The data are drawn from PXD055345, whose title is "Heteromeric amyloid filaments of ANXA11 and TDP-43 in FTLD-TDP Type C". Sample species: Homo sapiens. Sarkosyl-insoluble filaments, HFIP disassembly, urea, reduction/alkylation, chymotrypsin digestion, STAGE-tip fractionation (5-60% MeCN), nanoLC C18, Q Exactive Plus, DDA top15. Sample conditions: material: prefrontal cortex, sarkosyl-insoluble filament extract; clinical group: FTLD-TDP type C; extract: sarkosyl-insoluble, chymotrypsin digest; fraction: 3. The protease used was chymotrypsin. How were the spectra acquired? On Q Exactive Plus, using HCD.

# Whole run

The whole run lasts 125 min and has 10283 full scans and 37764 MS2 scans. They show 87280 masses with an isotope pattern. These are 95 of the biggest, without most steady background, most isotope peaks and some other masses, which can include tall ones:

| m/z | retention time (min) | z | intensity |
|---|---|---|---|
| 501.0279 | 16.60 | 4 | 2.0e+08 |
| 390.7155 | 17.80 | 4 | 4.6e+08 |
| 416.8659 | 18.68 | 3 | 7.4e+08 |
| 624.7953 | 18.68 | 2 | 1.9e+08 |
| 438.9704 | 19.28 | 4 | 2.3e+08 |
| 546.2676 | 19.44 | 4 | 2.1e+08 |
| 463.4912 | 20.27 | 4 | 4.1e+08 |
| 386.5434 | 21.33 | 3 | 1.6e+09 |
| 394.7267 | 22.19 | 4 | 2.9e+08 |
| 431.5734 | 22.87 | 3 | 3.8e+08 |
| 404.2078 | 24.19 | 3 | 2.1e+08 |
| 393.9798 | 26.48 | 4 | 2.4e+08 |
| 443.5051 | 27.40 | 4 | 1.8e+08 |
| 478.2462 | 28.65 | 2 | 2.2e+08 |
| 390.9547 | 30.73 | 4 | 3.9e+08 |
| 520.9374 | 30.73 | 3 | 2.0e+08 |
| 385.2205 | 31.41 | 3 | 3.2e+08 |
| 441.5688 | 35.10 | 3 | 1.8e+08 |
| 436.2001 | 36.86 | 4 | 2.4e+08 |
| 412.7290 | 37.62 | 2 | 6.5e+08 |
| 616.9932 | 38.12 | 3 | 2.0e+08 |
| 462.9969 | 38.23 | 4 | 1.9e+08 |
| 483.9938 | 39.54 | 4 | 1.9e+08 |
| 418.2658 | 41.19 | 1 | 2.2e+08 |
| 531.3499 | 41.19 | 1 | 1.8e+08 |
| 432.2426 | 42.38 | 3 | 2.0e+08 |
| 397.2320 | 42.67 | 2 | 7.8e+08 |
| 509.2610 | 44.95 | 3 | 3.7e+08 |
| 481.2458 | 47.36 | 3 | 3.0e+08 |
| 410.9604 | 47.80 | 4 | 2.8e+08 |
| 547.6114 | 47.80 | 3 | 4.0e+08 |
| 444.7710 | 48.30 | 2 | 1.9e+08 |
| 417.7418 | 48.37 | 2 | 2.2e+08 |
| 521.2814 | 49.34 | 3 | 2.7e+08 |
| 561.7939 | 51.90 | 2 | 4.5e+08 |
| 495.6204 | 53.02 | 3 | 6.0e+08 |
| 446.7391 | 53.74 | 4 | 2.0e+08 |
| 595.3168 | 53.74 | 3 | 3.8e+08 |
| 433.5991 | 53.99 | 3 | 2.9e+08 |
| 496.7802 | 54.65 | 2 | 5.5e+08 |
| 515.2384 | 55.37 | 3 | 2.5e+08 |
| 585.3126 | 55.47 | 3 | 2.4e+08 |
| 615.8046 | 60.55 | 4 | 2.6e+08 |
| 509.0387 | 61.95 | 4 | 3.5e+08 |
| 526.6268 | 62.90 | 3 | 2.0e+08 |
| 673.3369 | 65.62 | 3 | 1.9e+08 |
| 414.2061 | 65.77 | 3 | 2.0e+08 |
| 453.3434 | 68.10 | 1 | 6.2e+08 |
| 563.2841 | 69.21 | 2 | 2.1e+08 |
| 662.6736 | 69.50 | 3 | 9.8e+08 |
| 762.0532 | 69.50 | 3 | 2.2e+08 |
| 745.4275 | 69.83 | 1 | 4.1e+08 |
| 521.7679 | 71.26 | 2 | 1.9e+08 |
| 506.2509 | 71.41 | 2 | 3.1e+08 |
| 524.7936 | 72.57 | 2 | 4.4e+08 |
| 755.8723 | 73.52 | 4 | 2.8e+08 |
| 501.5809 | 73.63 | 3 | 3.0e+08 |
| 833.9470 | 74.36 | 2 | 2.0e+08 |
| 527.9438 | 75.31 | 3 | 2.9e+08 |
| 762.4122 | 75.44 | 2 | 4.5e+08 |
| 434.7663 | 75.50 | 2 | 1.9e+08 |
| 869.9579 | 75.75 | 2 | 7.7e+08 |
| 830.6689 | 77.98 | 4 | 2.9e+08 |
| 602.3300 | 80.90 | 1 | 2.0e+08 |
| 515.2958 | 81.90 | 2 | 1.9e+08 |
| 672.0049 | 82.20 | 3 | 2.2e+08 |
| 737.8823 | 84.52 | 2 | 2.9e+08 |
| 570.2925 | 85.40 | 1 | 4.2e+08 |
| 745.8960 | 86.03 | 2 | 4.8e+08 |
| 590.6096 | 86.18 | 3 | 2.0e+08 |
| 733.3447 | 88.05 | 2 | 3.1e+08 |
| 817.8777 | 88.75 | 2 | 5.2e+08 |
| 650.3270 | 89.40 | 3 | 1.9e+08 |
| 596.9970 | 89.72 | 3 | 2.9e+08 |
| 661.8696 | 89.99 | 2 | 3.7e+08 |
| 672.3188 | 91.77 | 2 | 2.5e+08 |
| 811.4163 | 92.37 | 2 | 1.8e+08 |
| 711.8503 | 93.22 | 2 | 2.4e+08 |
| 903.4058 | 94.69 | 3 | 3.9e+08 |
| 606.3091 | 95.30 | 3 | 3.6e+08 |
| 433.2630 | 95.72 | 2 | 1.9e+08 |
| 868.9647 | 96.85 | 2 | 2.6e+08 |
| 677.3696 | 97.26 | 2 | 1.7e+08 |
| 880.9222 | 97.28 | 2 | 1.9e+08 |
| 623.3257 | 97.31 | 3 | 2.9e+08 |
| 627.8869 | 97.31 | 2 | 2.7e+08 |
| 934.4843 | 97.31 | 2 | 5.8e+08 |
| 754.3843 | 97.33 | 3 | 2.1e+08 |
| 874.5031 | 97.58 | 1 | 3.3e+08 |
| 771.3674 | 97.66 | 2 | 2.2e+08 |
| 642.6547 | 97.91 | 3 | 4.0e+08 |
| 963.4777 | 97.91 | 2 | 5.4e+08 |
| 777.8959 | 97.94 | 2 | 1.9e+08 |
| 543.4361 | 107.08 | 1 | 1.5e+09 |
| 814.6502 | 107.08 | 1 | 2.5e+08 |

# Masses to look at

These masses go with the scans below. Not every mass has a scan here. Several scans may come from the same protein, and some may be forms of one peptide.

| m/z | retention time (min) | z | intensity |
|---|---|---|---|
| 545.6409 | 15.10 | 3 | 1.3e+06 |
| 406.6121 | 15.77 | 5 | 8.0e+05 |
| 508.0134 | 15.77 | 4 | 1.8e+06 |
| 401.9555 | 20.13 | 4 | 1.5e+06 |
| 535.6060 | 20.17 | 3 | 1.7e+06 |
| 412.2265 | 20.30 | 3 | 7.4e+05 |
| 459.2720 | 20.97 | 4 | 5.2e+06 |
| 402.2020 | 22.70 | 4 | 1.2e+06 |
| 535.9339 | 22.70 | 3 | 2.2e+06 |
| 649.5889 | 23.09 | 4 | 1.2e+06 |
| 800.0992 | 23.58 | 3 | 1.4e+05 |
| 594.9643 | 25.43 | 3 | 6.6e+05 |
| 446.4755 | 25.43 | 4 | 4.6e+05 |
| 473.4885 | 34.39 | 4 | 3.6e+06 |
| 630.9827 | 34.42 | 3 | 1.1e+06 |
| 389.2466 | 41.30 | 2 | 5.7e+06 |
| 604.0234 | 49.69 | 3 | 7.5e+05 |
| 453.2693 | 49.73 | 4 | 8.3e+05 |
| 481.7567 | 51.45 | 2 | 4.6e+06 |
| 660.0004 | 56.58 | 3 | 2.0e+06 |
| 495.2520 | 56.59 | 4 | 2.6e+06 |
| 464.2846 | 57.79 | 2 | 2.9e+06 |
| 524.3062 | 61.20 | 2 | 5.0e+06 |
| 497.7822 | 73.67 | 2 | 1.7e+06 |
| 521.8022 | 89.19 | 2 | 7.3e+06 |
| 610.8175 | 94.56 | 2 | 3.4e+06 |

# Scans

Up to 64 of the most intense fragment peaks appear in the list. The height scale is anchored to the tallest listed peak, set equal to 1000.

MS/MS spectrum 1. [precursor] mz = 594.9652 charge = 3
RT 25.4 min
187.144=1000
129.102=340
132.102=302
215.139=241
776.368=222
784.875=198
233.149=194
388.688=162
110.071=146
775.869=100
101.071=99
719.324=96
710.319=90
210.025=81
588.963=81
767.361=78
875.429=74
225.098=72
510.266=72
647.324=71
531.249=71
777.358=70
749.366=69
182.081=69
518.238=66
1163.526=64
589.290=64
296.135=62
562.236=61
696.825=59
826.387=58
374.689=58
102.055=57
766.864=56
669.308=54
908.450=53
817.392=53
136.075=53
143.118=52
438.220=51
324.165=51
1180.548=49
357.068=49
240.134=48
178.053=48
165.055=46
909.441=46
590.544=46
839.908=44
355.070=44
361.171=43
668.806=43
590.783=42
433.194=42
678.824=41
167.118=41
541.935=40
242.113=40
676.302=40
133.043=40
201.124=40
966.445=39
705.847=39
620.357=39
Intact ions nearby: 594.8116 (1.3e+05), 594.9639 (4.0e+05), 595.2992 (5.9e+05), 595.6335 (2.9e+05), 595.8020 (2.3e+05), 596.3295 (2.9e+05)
Assignments:
- y1, 132.102
- y2, 233.149
- y6, 620.357
- y8, 908.450
- y14^2, 784.875
- b2, 215.139
- b5, 510.266
- b6, 647.324
- b6^2, 324.165
- b7, 776.368
- b7^2, 388.688
- b8, 875.429
- b8^2, 438.220
- b9^2, 518.238
- b10, 1163.526
- b14^2, 775.869
- b15^2, 826.387
- b14-H2O^2, 766.864
- b14-NH3^2, 767.361
- b15-H2O^2, 817.392
- a2, 187.144
- precursor-H2O^3, 588.963
- precursor-NH3^3, 589.290
- LS internal, 201.124
- SH internal, 225.098
- SHA internal, 296.135
- TSAT internal, 361.171
- SHAH internal, 433.194
- immonium Q, 101.071
- immonium E, 102.055
- immonium H, 110.071
- immonium C(cam), 133.043
Top candidate: TLSHAHEVC[+57.0215]QKTSATL
Confidence: very strong, 99%
From: Disks large-associated protein 4 (DLGAP4, Q9Y2H0)

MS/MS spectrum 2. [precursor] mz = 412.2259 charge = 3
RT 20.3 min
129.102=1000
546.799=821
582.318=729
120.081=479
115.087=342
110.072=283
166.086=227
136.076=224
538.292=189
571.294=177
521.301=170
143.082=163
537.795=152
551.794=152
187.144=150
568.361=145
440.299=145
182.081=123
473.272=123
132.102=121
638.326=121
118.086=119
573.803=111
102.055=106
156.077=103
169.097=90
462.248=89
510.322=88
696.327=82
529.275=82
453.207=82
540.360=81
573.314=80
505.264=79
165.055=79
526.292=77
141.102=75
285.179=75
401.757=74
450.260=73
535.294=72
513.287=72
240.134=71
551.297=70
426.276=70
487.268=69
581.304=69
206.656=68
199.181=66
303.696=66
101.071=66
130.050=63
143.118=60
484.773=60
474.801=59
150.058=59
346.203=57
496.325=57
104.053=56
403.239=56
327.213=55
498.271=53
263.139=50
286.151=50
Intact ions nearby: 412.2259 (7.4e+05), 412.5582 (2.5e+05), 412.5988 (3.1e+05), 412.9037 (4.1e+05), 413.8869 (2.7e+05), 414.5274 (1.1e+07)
Assignments:
- y1, 166.086
- y4, 551.297
- y5, 638.326
- y9^2, 546.799
- y10^2, 582.318
- b2, 143.082
- b9^2, 484.773
- b10^2, 535.294
- y9-H2O^2, 537.795
- y10-H2O^2, 573.314
- y10-NH3^2, 573.803
- b10-H2O^2, 526.292
- a2, 115.087
- immonium Q, 101.071
- immonium F, 120.081
- y9-H2O^2 13C, 538.292
Top candidate: AAARQVSRQTF
Confidence: very strong, 99%
From: Protein FAM83H (FAM83H, Q6ZRV2)

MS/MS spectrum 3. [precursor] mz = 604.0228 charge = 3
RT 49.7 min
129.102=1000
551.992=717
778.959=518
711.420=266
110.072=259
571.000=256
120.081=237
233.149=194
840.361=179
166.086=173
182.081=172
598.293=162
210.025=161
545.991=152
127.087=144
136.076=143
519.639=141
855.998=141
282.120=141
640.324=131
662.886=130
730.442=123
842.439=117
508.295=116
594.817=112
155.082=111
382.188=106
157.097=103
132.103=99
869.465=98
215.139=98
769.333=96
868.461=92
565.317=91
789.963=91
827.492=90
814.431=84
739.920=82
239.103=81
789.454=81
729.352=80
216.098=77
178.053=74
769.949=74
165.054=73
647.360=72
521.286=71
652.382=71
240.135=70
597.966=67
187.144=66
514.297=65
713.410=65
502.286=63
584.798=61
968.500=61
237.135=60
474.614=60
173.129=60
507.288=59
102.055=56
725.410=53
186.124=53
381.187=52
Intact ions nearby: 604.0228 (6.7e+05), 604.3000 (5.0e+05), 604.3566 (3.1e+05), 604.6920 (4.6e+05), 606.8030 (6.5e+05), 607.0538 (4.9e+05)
Assignments:
- y1, 132.103
- y2, 233.149
- y13^2, 652.382
- y15^2, 730.442
- y16^2, 778.959
- y16^3, 519.639
- y17^2, 827.492
- y17^3, 551.992
- y18^2, 855.998
- y18^3, 571.000
- b2, 157.097
- b6, 507.288
- b16^2, 725.410
- b17^2, 789.454
- y2-H2O, 215.139
- y16-H2O^2, 769.949
- a2, 129.102
- b17^2 13C, 789.963
Top candidate: VGPPGVGKTSVGRSVAKTL
Confidence: strong, 90%
From: Lon protease homolog 2, peroxisomal (LONP2, Q86WA8)

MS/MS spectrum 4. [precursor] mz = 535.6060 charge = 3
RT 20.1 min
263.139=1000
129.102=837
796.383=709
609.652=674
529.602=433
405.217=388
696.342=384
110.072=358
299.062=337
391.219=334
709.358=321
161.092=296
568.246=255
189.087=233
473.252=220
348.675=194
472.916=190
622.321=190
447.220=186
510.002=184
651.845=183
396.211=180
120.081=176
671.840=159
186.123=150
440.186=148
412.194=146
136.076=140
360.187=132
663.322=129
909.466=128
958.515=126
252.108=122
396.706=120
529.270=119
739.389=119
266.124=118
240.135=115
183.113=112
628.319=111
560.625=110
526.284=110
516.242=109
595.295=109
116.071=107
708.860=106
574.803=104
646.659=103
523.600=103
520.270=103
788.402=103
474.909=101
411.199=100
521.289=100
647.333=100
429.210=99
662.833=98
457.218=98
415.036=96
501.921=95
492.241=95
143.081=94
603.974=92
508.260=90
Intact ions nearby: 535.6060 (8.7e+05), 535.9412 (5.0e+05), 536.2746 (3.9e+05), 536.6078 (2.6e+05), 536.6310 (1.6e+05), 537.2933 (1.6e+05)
Assignments:
- y2, 263.139
- y6, 622.321
- y7, 709.358
- y8, 796.383
- y9, 909.466
- y12^2, 651.845
- y13^2, 708.860
- y14^3, 501.921
- b2, 189.087
- b4, 440.186
- b5, 568.246
- b6, 696.342
- b6^2, 348.675
- b7^2, 405.217
- b9^2, 492.241
- b12^2, 628.319
- b13^2, 671.840
- y11-NH3^2, 574.803
- b7-H2O^2, 396.211
- b7-NH3^2, 396.706
- b13-H2O^2, 662.833
- b13-NH3^2, 663.322
- a2, 161.092
- a4, 412.194
- precursor-H2O^3, 529.602
- GK internal, 186.123
- NH internal, 252.108
- HQ internal, 266.124
- SSGK internal, 360.187
- NHQK internal, 508.260
- immonium H, 110.072
- immonium F, 120.081
Top candidate: TSNHQKISSGKSSPF
Confidence: very strong, 99%
From: Caveolae-associated protein 2 (CAVIN2, O95810)

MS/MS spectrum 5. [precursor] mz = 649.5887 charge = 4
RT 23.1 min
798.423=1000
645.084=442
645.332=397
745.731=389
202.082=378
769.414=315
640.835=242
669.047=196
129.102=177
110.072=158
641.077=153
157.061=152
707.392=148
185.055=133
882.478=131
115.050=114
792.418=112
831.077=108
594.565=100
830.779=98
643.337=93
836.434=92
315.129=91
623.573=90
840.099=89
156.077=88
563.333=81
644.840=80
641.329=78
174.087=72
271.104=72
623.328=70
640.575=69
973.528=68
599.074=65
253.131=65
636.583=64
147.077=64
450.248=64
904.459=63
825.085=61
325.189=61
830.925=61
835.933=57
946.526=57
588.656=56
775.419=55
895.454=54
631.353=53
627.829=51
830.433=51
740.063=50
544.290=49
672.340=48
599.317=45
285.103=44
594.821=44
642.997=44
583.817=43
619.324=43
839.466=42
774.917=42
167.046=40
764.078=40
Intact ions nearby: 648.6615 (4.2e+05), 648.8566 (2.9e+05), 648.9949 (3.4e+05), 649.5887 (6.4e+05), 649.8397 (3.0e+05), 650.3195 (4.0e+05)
Assignments:
- y4, 450.248
- y5, 563.333
- y13^2, 774.917
- y15^2, 882.478
- y15^3, 588.656
- y16^2, 946.526
- y16^3, 631.353
- y17^3, 669.047
- y18^3, 707.392
- y19^3, 745.731
- y20^3, 769.414
- y21^3, 798.423
- y22^3, 836.434
- b2, 202.082
- b2-NH3, 185.055
- b3-H2O, 271.104
- b12-NH3^2, 643.337
- a2, 174.087
- precursor-H2O^4, 644.840
- precursor-NH3^4, 645.084
- precursor-NH3^4 13C, 645.332
- y13^2 13C, 775.419
Top candidate: SNSADDIKSKKKREQSNDIARGF at M+1
Confidence: very strong, 99%
From: Chromobox protein homolog 5 (CBX5, P45973)

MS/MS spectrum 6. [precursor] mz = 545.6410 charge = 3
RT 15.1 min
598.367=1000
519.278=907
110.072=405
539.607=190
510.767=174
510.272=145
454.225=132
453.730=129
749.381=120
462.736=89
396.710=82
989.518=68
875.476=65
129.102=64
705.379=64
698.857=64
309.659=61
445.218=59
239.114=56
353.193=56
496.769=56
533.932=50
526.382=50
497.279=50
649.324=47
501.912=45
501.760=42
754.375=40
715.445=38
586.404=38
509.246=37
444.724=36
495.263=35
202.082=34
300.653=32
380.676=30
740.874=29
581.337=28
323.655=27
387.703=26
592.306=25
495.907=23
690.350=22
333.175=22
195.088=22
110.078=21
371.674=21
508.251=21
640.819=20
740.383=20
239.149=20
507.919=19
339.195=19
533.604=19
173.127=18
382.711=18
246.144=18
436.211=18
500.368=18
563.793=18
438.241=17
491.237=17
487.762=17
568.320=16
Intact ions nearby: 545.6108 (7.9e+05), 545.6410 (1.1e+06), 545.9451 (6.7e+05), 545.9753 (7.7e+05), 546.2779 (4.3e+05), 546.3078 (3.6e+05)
Assignments:
- y2, 246.144
- y3, 333.175
- y9^2, 519.278
- b5, 598.367
- y9-H2O^2, 510.272
- y9-NH3^2, 510.767
- b2-NH3, 239.149
- b5-NH3, 581.337
- SN internal, 202.082
- PRKDA internal, 568.320
- PRKDAH internal, 705.379
- immonium H, 110.072
Top candidate: VRKVDPRKDAHSNL
Confidence: weak, 60%
From: Protein NipSnap homolog 2 (NIPSNAP2, O75323), if the peptide is right

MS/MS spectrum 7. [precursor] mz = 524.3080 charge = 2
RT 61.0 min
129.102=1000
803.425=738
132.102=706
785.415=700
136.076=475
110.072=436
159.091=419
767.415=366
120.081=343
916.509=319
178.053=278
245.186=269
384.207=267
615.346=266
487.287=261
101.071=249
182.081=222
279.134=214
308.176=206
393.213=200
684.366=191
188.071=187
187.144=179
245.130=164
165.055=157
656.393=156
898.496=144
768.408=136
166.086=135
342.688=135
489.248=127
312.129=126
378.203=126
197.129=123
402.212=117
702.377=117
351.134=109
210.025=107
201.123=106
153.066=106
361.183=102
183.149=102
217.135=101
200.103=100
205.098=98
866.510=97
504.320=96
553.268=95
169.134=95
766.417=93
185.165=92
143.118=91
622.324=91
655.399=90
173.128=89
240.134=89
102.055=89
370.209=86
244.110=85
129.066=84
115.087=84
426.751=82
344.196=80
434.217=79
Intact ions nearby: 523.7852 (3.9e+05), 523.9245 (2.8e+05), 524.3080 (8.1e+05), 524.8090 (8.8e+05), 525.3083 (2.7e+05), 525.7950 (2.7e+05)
Assignments:
- y1, 132.102
- y2, 245.186
- b5, 487.287
- b6, 615.346
- b6^2, 308.176
- b7, 702.377
- b8, 803.425
- b8^2, 402.212
- b9, 916.509
- y6-H2O, 656.393
- b7-H2O, 684.366
- b7-H2O^2, 342.688
- b8-H2O, 785.415
- b8-H2O^2, 393.213
- b9-H2O, 898.496
- immonium Q, 101.071
Top candidate: KGTSLQSTIL
Confidence: very strong, 98%
From: Lon protease homolog 2, peroxisomal (LONP2, Q86WA8)

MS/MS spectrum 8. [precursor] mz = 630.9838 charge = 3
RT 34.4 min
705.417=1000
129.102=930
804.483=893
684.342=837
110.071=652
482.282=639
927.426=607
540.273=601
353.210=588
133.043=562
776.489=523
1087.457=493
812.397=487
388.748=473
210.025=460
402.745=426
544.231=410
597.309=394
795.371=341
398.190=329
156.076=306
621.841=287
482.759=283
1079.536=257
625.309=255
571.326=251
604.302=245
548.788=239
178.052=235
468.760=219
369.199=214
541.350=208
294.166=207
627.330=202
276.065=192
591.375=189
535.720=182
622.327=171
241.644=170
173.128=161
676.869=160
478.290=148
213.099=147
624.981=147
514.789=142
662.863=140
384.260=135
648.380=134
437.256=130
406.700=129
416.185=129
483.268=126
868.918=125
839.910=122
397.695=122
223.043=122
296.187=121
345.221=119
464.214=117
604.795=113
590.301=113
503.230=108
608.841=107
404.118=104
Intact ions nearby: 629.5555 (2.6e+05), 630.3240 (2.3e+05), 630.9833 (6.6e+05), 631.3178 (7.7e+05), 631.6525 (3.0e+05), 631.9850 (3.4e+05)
Assignments:
- y1, 156.076
- y2, 213.099
- y3, 369.199
- y4, 482.282
- y4^2, 241.644
- y5, 597.309
- y6, 684.342
- y7, 812.397
- y7^2, 406.700
- y8, 927.426
- y8^2, 464.214
- y9, 1087.457
- y9^2, 544.231
- b2, 294.166
- b4, 478.290
- b5, 591.375
- b5^2, 296.187
- b7, 705.417
- b7^2, 353.210
- b8, 804.483
- b8^2, 402.745
- b9^2, 482.759
- b10, 1079.536
- b10^2, 540.273
- b11^2, 604.302
- y7-NH3, 795.371
- y7-H2O^2, 397.695
- y7-NH3^2, 398.190
- y9-NH3^2, 535.720
- y16-NH3^2, 868.918
- a8, 776.489
- precursor-H2O^3, 624.981
- precursor-NH3^3, 625.309
- C[+57.0215]D internal, 276.065
- immonium H, 110.071
- immonium C(cam), 133.043
Top candidate: HRIALGGVC[+57.0215]DQSDIRGH
Confidence: very strong, 99%
From: Lon protease homolog 2, peroxisomal (LONP2, Q86WA8)

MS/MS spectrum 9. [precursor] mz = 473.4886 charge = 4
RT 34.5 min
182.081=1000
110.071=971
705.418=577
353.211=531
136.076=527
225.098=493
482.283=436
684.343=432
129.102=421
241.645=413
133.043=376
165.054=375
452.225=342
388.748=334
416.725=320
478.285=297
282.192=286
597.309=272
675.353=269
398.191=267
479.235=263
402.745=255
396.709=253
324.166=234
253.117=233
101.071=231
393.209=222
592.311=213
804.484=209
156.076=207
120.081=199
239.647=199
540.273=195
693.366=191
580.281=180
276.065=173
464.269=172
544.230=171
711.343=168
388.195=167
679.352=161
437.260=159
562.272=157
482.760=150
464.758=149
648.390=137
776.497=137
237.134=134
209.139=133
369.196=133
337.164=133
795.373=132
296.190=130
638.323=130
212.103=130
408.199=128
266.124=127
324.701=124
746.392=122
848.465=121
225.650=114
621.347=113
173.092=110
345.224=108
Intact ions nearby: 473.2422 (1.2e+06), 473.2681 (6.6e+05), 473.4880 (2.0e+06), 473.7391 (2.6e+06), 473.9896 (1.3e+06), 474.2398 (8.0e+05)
Same neutral mass as scan 8, in a different charge state and at about the same time. Shared peaks include scan 8's b10^2, y1, y3, y4, y4^2, y5, y6 and y9^2.
Assignments:
- y1, 156.076
- y3, 369.196
- y4, 482.283
- y4^2, 241.645
- y5, 597.309
- y6, 684.343
- y9^2, 544.230
- b4, 478.285
- b4^2, 239.647
- b5^2, 296.190
- b6, 648.390
- b6^2, 324.701
- b7, 705.418
- b7^2, 353.211
- b8, 804.484
- b8^2, 402.745
- b9^2, 482.760
- b10^2, 540.273
- y4-H2O, 464.269
- y5-NH3, 580.281
- y7-NH3, 795.373
- y7-NH3^2, 398.191
- immonium Q, 101.071
- immonium H, 110.071
- immonium C(cam), 133.043
Top candidate: HRIALGGVC[+57.0215]DQSDIRGH
Confidence: very strong, 99%
From: Lon protease homolog 2, peroxisomal (LONP2, Q86WA8)

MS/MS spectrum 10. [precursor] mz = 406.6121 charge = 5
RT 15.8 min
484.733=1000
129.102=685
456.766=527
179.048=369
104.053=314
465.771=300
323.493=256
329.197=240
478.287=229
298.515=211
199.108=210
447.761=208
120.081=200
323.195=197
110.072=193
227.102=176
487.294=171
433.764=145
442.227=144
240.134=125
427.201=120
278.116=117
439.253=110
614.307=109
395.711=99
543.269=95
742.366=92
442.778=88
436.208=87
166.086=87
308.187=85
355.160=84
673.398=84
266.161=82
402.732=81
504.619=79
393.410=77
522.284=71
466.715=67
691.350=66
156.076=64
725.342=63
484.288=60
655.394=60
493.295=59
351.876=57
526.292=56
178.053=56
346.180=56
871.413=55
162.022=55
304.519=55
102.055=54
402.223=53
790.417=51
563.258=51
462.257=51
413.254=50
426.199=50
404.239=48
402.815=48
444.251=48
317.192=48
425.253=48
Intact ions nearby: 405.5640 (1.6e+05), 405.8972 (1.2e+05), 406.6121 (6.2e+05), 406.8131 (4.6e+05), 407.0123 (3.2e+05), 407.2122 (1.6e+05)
Assignments:
- y1, 179.048
- y2, 278.116
- y4, 543.269
- y5, 614.307
- y6, 742.366
- y7, 871.413
- y7^2, 436.208
- y8^2, 484.733
- y8^3, 323.493
- b8^2, 465.771
- y6-NH3, 725.342
- y7-H2O^2, 427.201
- b2-H2O, 240.134
- b7-H2O^2, 413.254
- b8-H2O^2, 456.766
- b9-H2O^2, 522.284
- a1, 102.055
- PE-CO internal, 199.108
- PE internal, 227.102
- HK internal, 266.161
- PEQ internal, 355.160
- PEQA internal, 426.199
- PEQAH internal, 563.258
- PEQAHK internal, 691.350
- immonium M, 104.053
- immonium H, 110.072
Top candidate: EKKIRTSSMPEQAHKVC[+57.0215]
Confidence: very strong, 99%
From: Lon protease homolog 2, peroxisomal (LONP2, Q86WA8)

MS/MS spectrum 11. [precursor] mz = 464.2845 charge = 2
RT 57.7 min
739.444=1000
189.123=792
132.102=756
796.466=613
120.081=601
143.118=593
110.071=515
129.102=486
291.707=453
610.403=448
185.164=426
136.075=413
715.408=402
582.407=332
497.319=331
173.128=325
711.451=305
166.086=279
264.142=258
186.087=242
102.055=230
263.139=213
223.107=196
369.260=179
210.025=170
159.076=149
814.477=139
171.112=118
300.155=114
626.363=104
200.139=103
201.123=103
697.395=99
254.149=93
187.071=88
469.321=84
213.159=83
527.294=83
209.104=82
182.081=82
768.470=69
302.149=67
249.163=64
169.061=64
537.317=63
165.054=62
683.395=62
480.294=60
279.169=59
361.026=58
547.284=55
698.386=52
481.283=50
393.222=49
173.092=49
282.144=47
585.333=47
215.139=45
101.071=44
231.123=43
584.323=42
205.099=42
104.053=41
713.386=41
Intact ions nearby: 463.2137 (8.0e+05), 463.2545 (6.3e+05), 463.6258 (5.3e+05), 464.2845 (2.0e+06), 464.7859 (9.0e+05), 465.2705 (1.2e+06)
Assignments:
- y1, 132.102
- y2, 189.123
- y6, 715.408
- y7, 814.477
- b2, 213.159
- b3, 369.260
- b4, 497.319
- b4^2, 249.163
- b5, 610.403
- b6, 739.444
- b7, 796.466
- y2-H2O, 171.112
- y3-H2O, 300.155
- y6-H2O, 697.395
- y6-NH3, 698.386
- b4-NH3, 480.294
- a2, 185.164
- a4, 469.321
- a5, 582.407
- a6, 711.451
- a7, 768.470
- EG-CO internal, 159.076
- EG-H2O internal, 169.061
- EG internal, 187.071
- RQIE internal, 527.294
- immonium Q, 101.071
- immonium E, 102.055
Top candidate: LVRQIEGL
Confidence: very strong, 99%
From: Lon protease homolog 2, peroxisomal (LONP2, Q86WA8)

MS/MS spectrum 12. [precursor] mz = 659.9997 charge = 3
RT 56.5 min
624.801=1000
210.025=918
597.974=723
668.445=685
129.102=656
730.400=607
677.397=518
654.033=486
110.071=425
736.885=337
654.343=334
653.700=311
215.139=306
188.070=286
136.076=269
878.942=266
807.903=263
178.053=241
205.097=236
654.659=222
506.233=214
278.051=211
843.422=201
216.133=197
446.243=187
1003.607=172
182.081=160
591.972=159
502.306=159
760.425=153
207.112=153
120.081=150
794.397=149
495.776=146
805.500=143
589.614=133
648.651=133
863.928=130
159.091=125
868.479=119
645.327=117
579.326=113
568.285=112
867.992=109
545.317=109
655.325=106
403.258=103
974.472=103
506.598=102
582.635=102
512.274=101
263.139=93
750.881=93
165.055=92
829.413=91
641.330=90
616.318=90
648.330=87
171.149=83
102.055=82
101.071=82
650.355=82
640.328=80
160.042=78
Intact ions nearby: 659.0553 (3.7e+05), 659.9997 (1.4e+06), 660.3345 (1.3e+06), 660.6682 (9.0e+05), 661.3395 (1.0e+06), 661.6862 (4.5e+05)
Assignments:
- y1, 205.097
- y6, 730.400
- y8, 974.472
- y10^2, 616.318
- y12^2, 736.885
- y13^2, 794.397
- b4, 506.233
- b10^2, 624.801
- y14-NH3^2, 863.928
- b12-NH3^2, 750.881
- b13-NH3^2, 807.903
- b14-NH3^2, 843.422
- b15-NH3^2, 878.942
- a2, 207.112
- immonium Q, 101.071
- immonium E, 102.055
- immonium Y, 136.076
- immonium W, 159.091
Top candidate: AYRDLQTREDIRNAAW
Confidence: strong, 90%
From: Protein NipSnap homolog 2 (NIPSNAP2, O75323)

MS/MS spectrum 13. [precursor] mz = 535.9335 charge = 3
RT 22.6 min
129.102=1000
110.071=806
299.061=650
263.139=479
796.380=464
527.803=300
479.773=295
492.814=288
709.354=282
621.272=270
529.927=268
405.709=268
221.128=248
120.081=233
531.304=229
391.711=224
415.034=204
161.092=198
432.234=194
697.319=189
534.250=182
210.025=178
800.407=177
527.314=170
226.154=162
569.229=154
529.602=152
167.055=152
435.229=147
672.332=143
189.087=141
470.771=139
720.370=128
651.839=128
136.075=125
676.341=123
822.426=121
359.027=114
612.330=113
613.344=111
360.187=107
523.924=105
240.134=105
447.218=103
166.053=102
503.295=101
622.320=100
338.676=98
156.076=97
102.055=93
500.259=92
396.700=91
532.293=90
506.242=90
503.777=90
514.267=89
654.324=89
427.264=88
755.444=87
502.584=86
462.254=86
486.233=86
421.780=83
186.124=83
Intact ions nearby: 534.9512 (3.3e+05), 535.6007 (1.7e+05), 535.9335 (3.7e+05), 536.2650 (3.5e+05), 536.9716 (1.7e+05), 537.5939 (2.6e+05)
Against scan 4, this peptide measures about 0.98 Da heavier. Shared peaks include that scan's b2, y2, y6, y7, y8 and y12^2. Moved by the same mass, divided by the ion's charge: scan 4's b5 to 569.229, b6 to 697.319, b7^2 to 405.709, b13^2 to 672.332.
Assignments:
- y2, 263.139
- y6, 622.320
- y7, 709.354
- y8, 796.380
- y12^2, 651.839
- b2, 189.087
- b5, 569.229
- b6, 697.319
- b7^2, 405.709
- b13^2, 672.332
- b7-H2O^2, 396.700
- a2, 161.092
- precursor-H2O^3, 529.927
- SSGK internal, 360.187
- immonium H, 110.071
- immonium F, 120.081
Top candidate: TSN[+0.9840]HQKISSGKSSPF
Confidence: strong, 90%
Runners-up: TSNHQ[+0.9840]KISSGKSSPF (very weak, 5%)
From: Caveolae-associated protein 2 (CAVIN2, O95810)

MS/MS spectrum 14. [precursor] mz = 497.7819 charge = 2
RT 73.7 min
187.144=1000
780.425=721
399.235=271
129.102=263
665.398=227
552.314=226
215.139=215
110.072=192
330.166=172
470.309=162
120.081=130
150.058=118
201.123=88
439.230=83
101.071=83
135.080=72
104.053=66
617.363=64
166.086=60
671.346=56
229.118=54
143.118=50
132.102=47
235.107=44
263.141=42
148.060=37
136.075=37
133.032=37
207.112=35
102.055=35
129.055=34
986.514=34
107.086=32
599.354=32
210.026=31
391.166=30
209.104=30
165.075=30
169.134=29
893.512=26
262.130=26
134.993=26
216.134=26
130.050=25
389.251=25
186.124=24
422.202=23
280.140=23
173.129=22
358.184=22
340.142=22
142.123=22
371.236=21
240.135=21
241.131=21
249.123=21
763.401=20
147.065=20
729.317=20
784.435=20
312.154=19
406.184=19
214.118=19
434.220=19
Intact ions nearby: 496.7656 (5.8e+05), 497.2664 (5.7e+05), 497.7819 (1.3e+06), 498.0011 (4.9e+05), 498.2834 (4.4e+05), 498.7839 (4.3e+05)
Assignments:
- y3, 439.230
- y4, 552.314
- y5, 665.398
- y6, 780.425
- y7, 893.512
- b2, 215.139
- b3, 330.166
- y3-NH3, 422.202
- y6-NH3, 763.401
- b3-H2O, 312.154
- a2, 187.144
- LD-CO internal, 201.123
- LD internal, 229.118
- immonium Y, 136.075
Top candidate: TLDIITRY
Confidence: very strong, 99%
From: Lon protease homolog 2, peroxisomal (LONP2, Q86WA8)

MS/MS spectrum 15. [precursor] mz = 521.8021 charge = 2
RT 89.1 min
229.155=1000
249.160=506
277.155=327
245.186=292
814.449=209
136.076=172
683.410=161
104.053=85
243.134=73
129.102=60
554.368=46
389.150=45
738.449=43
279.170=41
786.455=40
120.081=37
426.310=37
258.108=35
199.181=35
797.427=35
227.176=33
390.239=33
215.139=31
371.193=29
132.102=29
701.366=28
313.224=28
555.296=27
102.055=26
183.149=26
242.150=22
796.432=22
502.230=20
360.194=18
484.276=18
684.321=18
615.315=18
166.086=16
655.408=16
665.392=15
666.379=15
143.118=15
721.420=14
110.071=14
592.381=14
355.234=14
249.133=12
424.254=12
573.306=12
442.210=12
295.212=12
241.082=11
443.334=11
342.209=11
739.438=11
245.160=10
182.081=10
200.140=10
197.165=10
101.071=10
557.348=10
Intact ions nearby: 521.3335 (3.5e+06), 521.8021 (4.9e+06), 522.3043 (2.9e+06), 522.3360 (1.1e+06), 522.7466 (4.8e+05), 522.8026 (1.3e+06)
Assignments:
- y1, 132.102
- y2, 229.155
- y3, 360.194
- b2, 200.140
- b3, 313.224
- b4, 426.310
- b5, 554.368
- b6, 683.410
- b6^2, 342.209
- b7, 814.449
- b3-H2O, 295.212
- b6-H2O, 665.392
- b6-NH3, 666.379
- b7-H2O, 796.432
- b7-NH3, 797.427
- a7, 786.455
- LL-CO internal, 199.181
- LL internal, 227.176
- LQ internal, 242.150
- QE internal, 258.108
- LLQ internal, 355.234
- LQE internal, 371.193
- QEM internal, 389.150
- LLQE internal, 484.276
- LQEM internal, 502.230
- immonium Q, 101.071
- immonium E, 102.055
- immonium M, 104.053
Top candidate: KALLQEMPL
Confidence: very strong, 99%
From: RNA-binding protein RO60 (RO60, P10155)

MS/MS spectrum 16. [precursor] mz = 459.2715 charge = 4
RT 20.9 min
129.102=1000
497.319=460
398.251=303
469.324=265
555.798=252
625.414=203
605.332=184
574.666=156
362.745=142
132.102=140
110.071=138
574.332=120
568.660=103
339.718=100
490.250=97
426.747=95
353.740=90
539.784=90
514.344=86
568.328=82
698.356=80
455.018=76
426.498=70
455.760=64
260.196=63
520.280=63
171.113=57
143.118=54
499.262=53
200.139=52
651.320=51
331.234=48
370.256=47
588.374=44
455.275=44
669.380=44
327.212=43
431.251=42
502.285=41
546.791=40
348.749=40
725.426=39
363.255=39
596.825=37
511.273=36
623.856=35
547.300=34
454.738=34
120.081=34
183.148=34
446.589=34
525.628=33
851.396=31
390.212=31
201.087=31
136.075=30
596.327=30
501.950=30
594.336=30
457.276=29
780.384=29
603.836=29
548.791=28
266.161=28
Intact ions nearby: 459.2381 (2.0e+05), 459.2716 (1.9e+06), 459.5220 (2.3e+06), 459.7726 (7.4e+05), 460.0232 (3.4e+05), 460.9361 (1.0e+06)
Assignments:
- y1, 132.102
- y2, 260.196
- y3, 331.234
- y5, 588.374
- y6, 725.426
- y8^2, 455.760
- y9^2, 520.280
- y10^2, 555.798
- y11^2, 605.332
- y12^2, 669.380
- y12^3, 446.589
- b3, 327.212
- b4, 398.251
- b5, 497.319
- b6, 625.414
- b7^2, 362.745
- b12^2, 623.856
- b14^3, 501.950
- b15^3, 525.628
- b16^3, 568.328
- y9-H2O^2, 511.273
- y10-H2O^2, 546.791
- y11-H2O^2, 596.327
- y11-NH3^2, 596.825
- b7-H2O^2, 353.740
- a4, 370.256
- a5, 469.324
- precursor-NH3^4, 455.018
- AV-CO internal, 143.118
- AV internal, 171.113
- AK internal, 200.139
- AE internal, 201.087
- HK internal, 266.161
- KEAK internal, 457.276
- immonium H, 110.071
- b14^3 13C, 502.285
- b16^3 13C, 568.660
Top candidate: RAVAVKVAEGQHKEAKL
Confidence: very strong, 99%
From: Lon protease homolog 2, peroxisomal (LONP2, Q86WA8)

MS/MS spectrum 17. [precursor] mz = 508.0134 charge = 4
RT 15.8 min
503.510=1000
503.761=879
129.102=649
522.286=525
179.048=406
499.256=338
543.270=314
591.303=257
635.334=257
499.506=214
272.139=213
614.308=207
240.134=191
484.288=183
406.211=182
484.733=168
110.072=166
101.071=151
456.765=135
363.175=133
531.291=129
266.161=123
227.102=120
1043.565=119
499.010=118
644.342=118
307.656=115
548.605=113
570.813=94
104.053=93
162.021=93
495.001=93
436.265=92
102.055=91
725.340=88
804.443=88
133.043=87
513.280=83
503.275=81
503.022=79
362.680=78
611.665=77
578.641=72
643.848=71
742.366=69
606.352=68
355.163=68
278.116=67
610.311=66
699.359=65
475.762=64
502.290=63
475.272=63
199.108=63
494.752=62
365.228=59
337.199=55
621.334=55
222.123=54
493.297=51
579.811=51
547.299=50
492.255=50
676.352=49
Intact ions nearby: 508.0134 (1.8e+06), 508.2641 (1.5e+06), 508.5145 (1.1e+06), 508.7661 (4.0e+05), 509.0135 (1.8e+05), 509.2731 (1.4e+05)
The same neutral mass as scan 10, at another charge and at about the same time. The peaks in common include that scan's y1, y2, y4, y5, y6 and y8^2.
Assignments:
- y1, 179.048
- y2, 278.116
- y3, 406.211
- y4, 543.270
- y4^2, 272.139
- y5, 614.308
- y5^2, 307.656
- y6, 742.366
- y8^2, 484.733
- y14^3, 548.605
- y15^3, 591.303
- b9^2, 531.291
- b11^2, 644.342
- y6-NH3, 725.340
- y6-NH3^2, 363.175
- b2-H2O, 240.134
- b8-H2O^2, 456.765
- b9-H2O, 1043.565
- b9-H2O^2, 522.286
- b10-H2O^2, 570.813
- b11-H2O^2, 635.334
- b12-H2O^2, 699.359
- a1, 102.055
- precursor-H2O^4, 503.510
- precursor-NH3^4, 503.761
- PE-CO internal, 199.108
- PE internal, 227.102
- HK internal, 266.161
- AHK internal, 337.199
- PEQ internal, 355.163
- HKV internal, 365.228
- AHKV internal, 436.265
- immonium Q, 101.071
- immonium M, 104.053
- immonium H, 110.072
- immonium C(cam), 133.043
Top candidate: EKKIRTSSMPEQAHKVC[+57.0215]
Confidence: very strong, 99%
From: Lon protease homolog 2, peroxisomal (LONP2, Q86WA8)

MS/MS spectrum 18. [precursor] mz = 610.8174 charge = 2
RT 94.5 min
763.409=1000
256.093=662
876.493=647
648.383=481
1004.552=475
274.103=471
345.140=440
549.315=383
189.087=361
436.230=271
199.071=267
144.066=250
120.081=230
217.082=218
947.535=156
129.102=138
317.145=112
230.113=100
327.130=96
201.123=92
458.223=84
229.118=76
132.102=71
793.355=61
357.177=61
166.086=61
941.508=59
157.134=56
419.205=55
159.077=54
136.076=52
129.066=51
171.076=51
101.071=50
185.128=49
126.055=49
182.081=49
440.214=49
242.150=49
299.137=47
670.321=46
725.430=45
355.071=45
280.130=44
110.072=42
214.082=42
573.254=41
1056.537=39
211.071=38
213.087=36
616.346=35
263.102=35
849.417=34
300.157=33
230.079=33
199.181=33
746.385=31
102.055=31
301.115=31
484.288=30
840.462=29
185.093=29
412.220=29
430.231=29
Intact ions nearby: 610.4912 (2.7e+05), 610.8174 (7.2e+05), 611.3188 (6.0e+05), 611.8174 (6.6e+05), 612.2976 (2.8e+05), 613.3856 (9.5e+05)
Assignments:
- y1, 166.086
- y2, 280.130
- y3, 436.230
- y4, 549.315
- y5, 648.383
- y6, 763.409
- y7, 876.493
- y8, 947.535
- y9, 1004.552
- b2, 217.082
- b3, 274.103
- b4, 345.140
- b5, 458.223
- b6, 573.254
- b9, 941.508
- y2-NH3, 263.102
- y3-NH3, 419.205
- y6-NH3, 746.385
- b2-H2O, 199.071
- b3-H2O, 256.093
- b4-H2O, 327.130
- b5-H2O, 440.214
- a2, 189.087
- a4, 317.145
- a5, 430.231
- GA-CO internal, 101.071
- GA internal, 129.066
- AL-CO internal, 157.134
- TG internal, 159.077
- AL internal, 185.128
- LD-CO internal, 201.123
- LD internal, 229.118
- TGA internal, 230.113
- GAL internal, 242.150
- ALD internal, 300.157
- GALD internal, 357.177
- DVIR internal, 484.288
- immonium F, 120.081
Top candidate: DTGALDVIRNF
Confidence: very strong, 99%
From: RNA-binding protein RO60 (RO60, P10155)

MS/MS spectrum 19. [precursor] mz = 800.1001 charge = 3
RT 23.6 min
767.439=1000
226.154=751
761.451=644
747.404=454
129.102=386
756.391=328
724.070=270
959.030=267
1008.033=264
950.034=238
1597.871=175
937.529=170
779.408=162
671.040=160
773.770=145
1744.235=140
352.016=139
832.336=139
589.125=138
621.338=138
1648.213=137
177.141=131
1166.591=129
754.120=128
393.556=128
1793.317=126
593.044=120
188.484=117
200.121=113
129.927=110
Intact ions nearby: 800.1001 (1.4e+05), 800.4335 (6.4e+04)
Assignments: none made
Top candidate: unknown

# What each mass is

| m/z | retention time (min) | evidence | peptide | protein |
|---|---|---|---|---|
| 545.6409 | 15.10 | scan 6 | VRKVDPRKDAHSNL (uncertain) | NIPSNAP2, if the peptide is right |
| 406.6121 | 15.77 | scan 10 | EKKIRTSSMPEQAHKVC[+57.0215] | LONP2 |
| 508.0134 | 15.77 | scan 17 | EKKIRTSSMPEQAHKVC[+57.0215] | LONP2 |
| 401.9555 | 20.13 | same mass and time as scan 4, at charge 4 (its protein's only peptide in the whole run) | TSNHQKISSGKSSPF | CAVIN2 (rests on one peptide) |
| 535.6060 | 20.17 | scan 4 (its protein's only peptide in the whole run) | TSNHQKISSGKSSPF | CAVIN2 (rests on one peptide) |
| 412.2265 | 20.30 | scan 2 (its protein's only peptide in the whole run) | AAARQVSRQTF | FAM83H (rests on one peptide) |
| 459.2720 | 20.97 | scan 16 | RAVAVKVAEGQHKEAKL | LONP2 |
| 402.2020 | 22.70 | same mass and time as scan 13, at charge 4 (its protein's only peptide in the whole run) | TSN[+0.9840]HQKISSGKSSPF (site uncertain) | CAVIN2 (rests on one peptide) |
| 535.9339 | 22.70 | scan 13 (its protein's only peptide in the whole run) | TSN[+0.9840]HQKISSGKSSPF (site uncertain) | CAVIN2 (rests on one peptide) |
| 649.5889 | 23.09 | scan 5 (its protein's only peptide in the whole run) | SNSADDIKSKKKREQSNDIARGF at M+1 | CBX5 (rests on one peptide) |
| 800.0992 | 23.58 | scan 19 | no label | - |
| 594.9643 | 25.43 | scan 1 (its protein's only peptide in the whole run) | TLSHAHEVC[+57.0215]QKTSATL | DLGAP4 (rests on one peptide) |
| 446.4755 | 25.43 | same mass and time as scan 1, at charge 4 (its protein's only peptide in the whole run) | TLSHAHEVC[+57.0215]QKTSATL | DLGAP4 (rests on one peptide) |
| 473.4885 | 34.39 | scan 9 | HRIALGGVC[+57.0215]DQSDIRGH | LONP2 |
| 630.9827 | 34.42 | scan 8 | HRIALGGVC[+57.0215]DQSDIRGH | LONP2 |
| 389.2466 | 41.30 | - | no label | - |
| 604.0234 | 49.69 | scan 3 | VGPPGVGKTSVGRSVAKTL | LONP2 |
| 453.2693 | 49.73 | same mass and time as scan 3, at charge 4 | VGPPGVGKTSVGRSVAKTL | LONP2 |
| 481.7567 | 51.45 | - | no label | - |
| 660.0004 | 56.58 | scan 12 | AYRDLQTREDIRNAAW | NIPSNAP2 |
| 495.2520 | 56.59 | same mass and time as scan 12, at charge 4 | AYRDLQTREDIRNAAW | NIPSNAP2 |
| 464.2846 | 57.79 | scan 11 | LVRQIEGL | LONP2 |
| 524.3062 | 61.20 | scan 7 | KGTSLQSTIL | LONP2 |
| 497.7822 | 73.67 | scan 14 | TLDIITRY | LONP2 |
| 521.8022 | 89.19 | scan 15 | KALLQEMPL | RO60 |
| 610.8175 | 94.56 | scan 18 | DTGALDVIRNF | RO60 |

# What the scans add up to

- Scans 3, 7, 8, 9, 10, 11, 14, 16 and 17: 7 peptides of Lon protease homolog 2, peroxisomal (LONP2, Q86WA8). These scans cover residues 48-57, 218-225, 274-290, 374-392, 397-413, 548-555 and 573-589 of its 852 residues.
- Scans 15 and 18: 2 peptides of RNA-binding protein RO60 (RO60, P10155). These scans cover residues 270-278 and 523-533 of its 538 residues.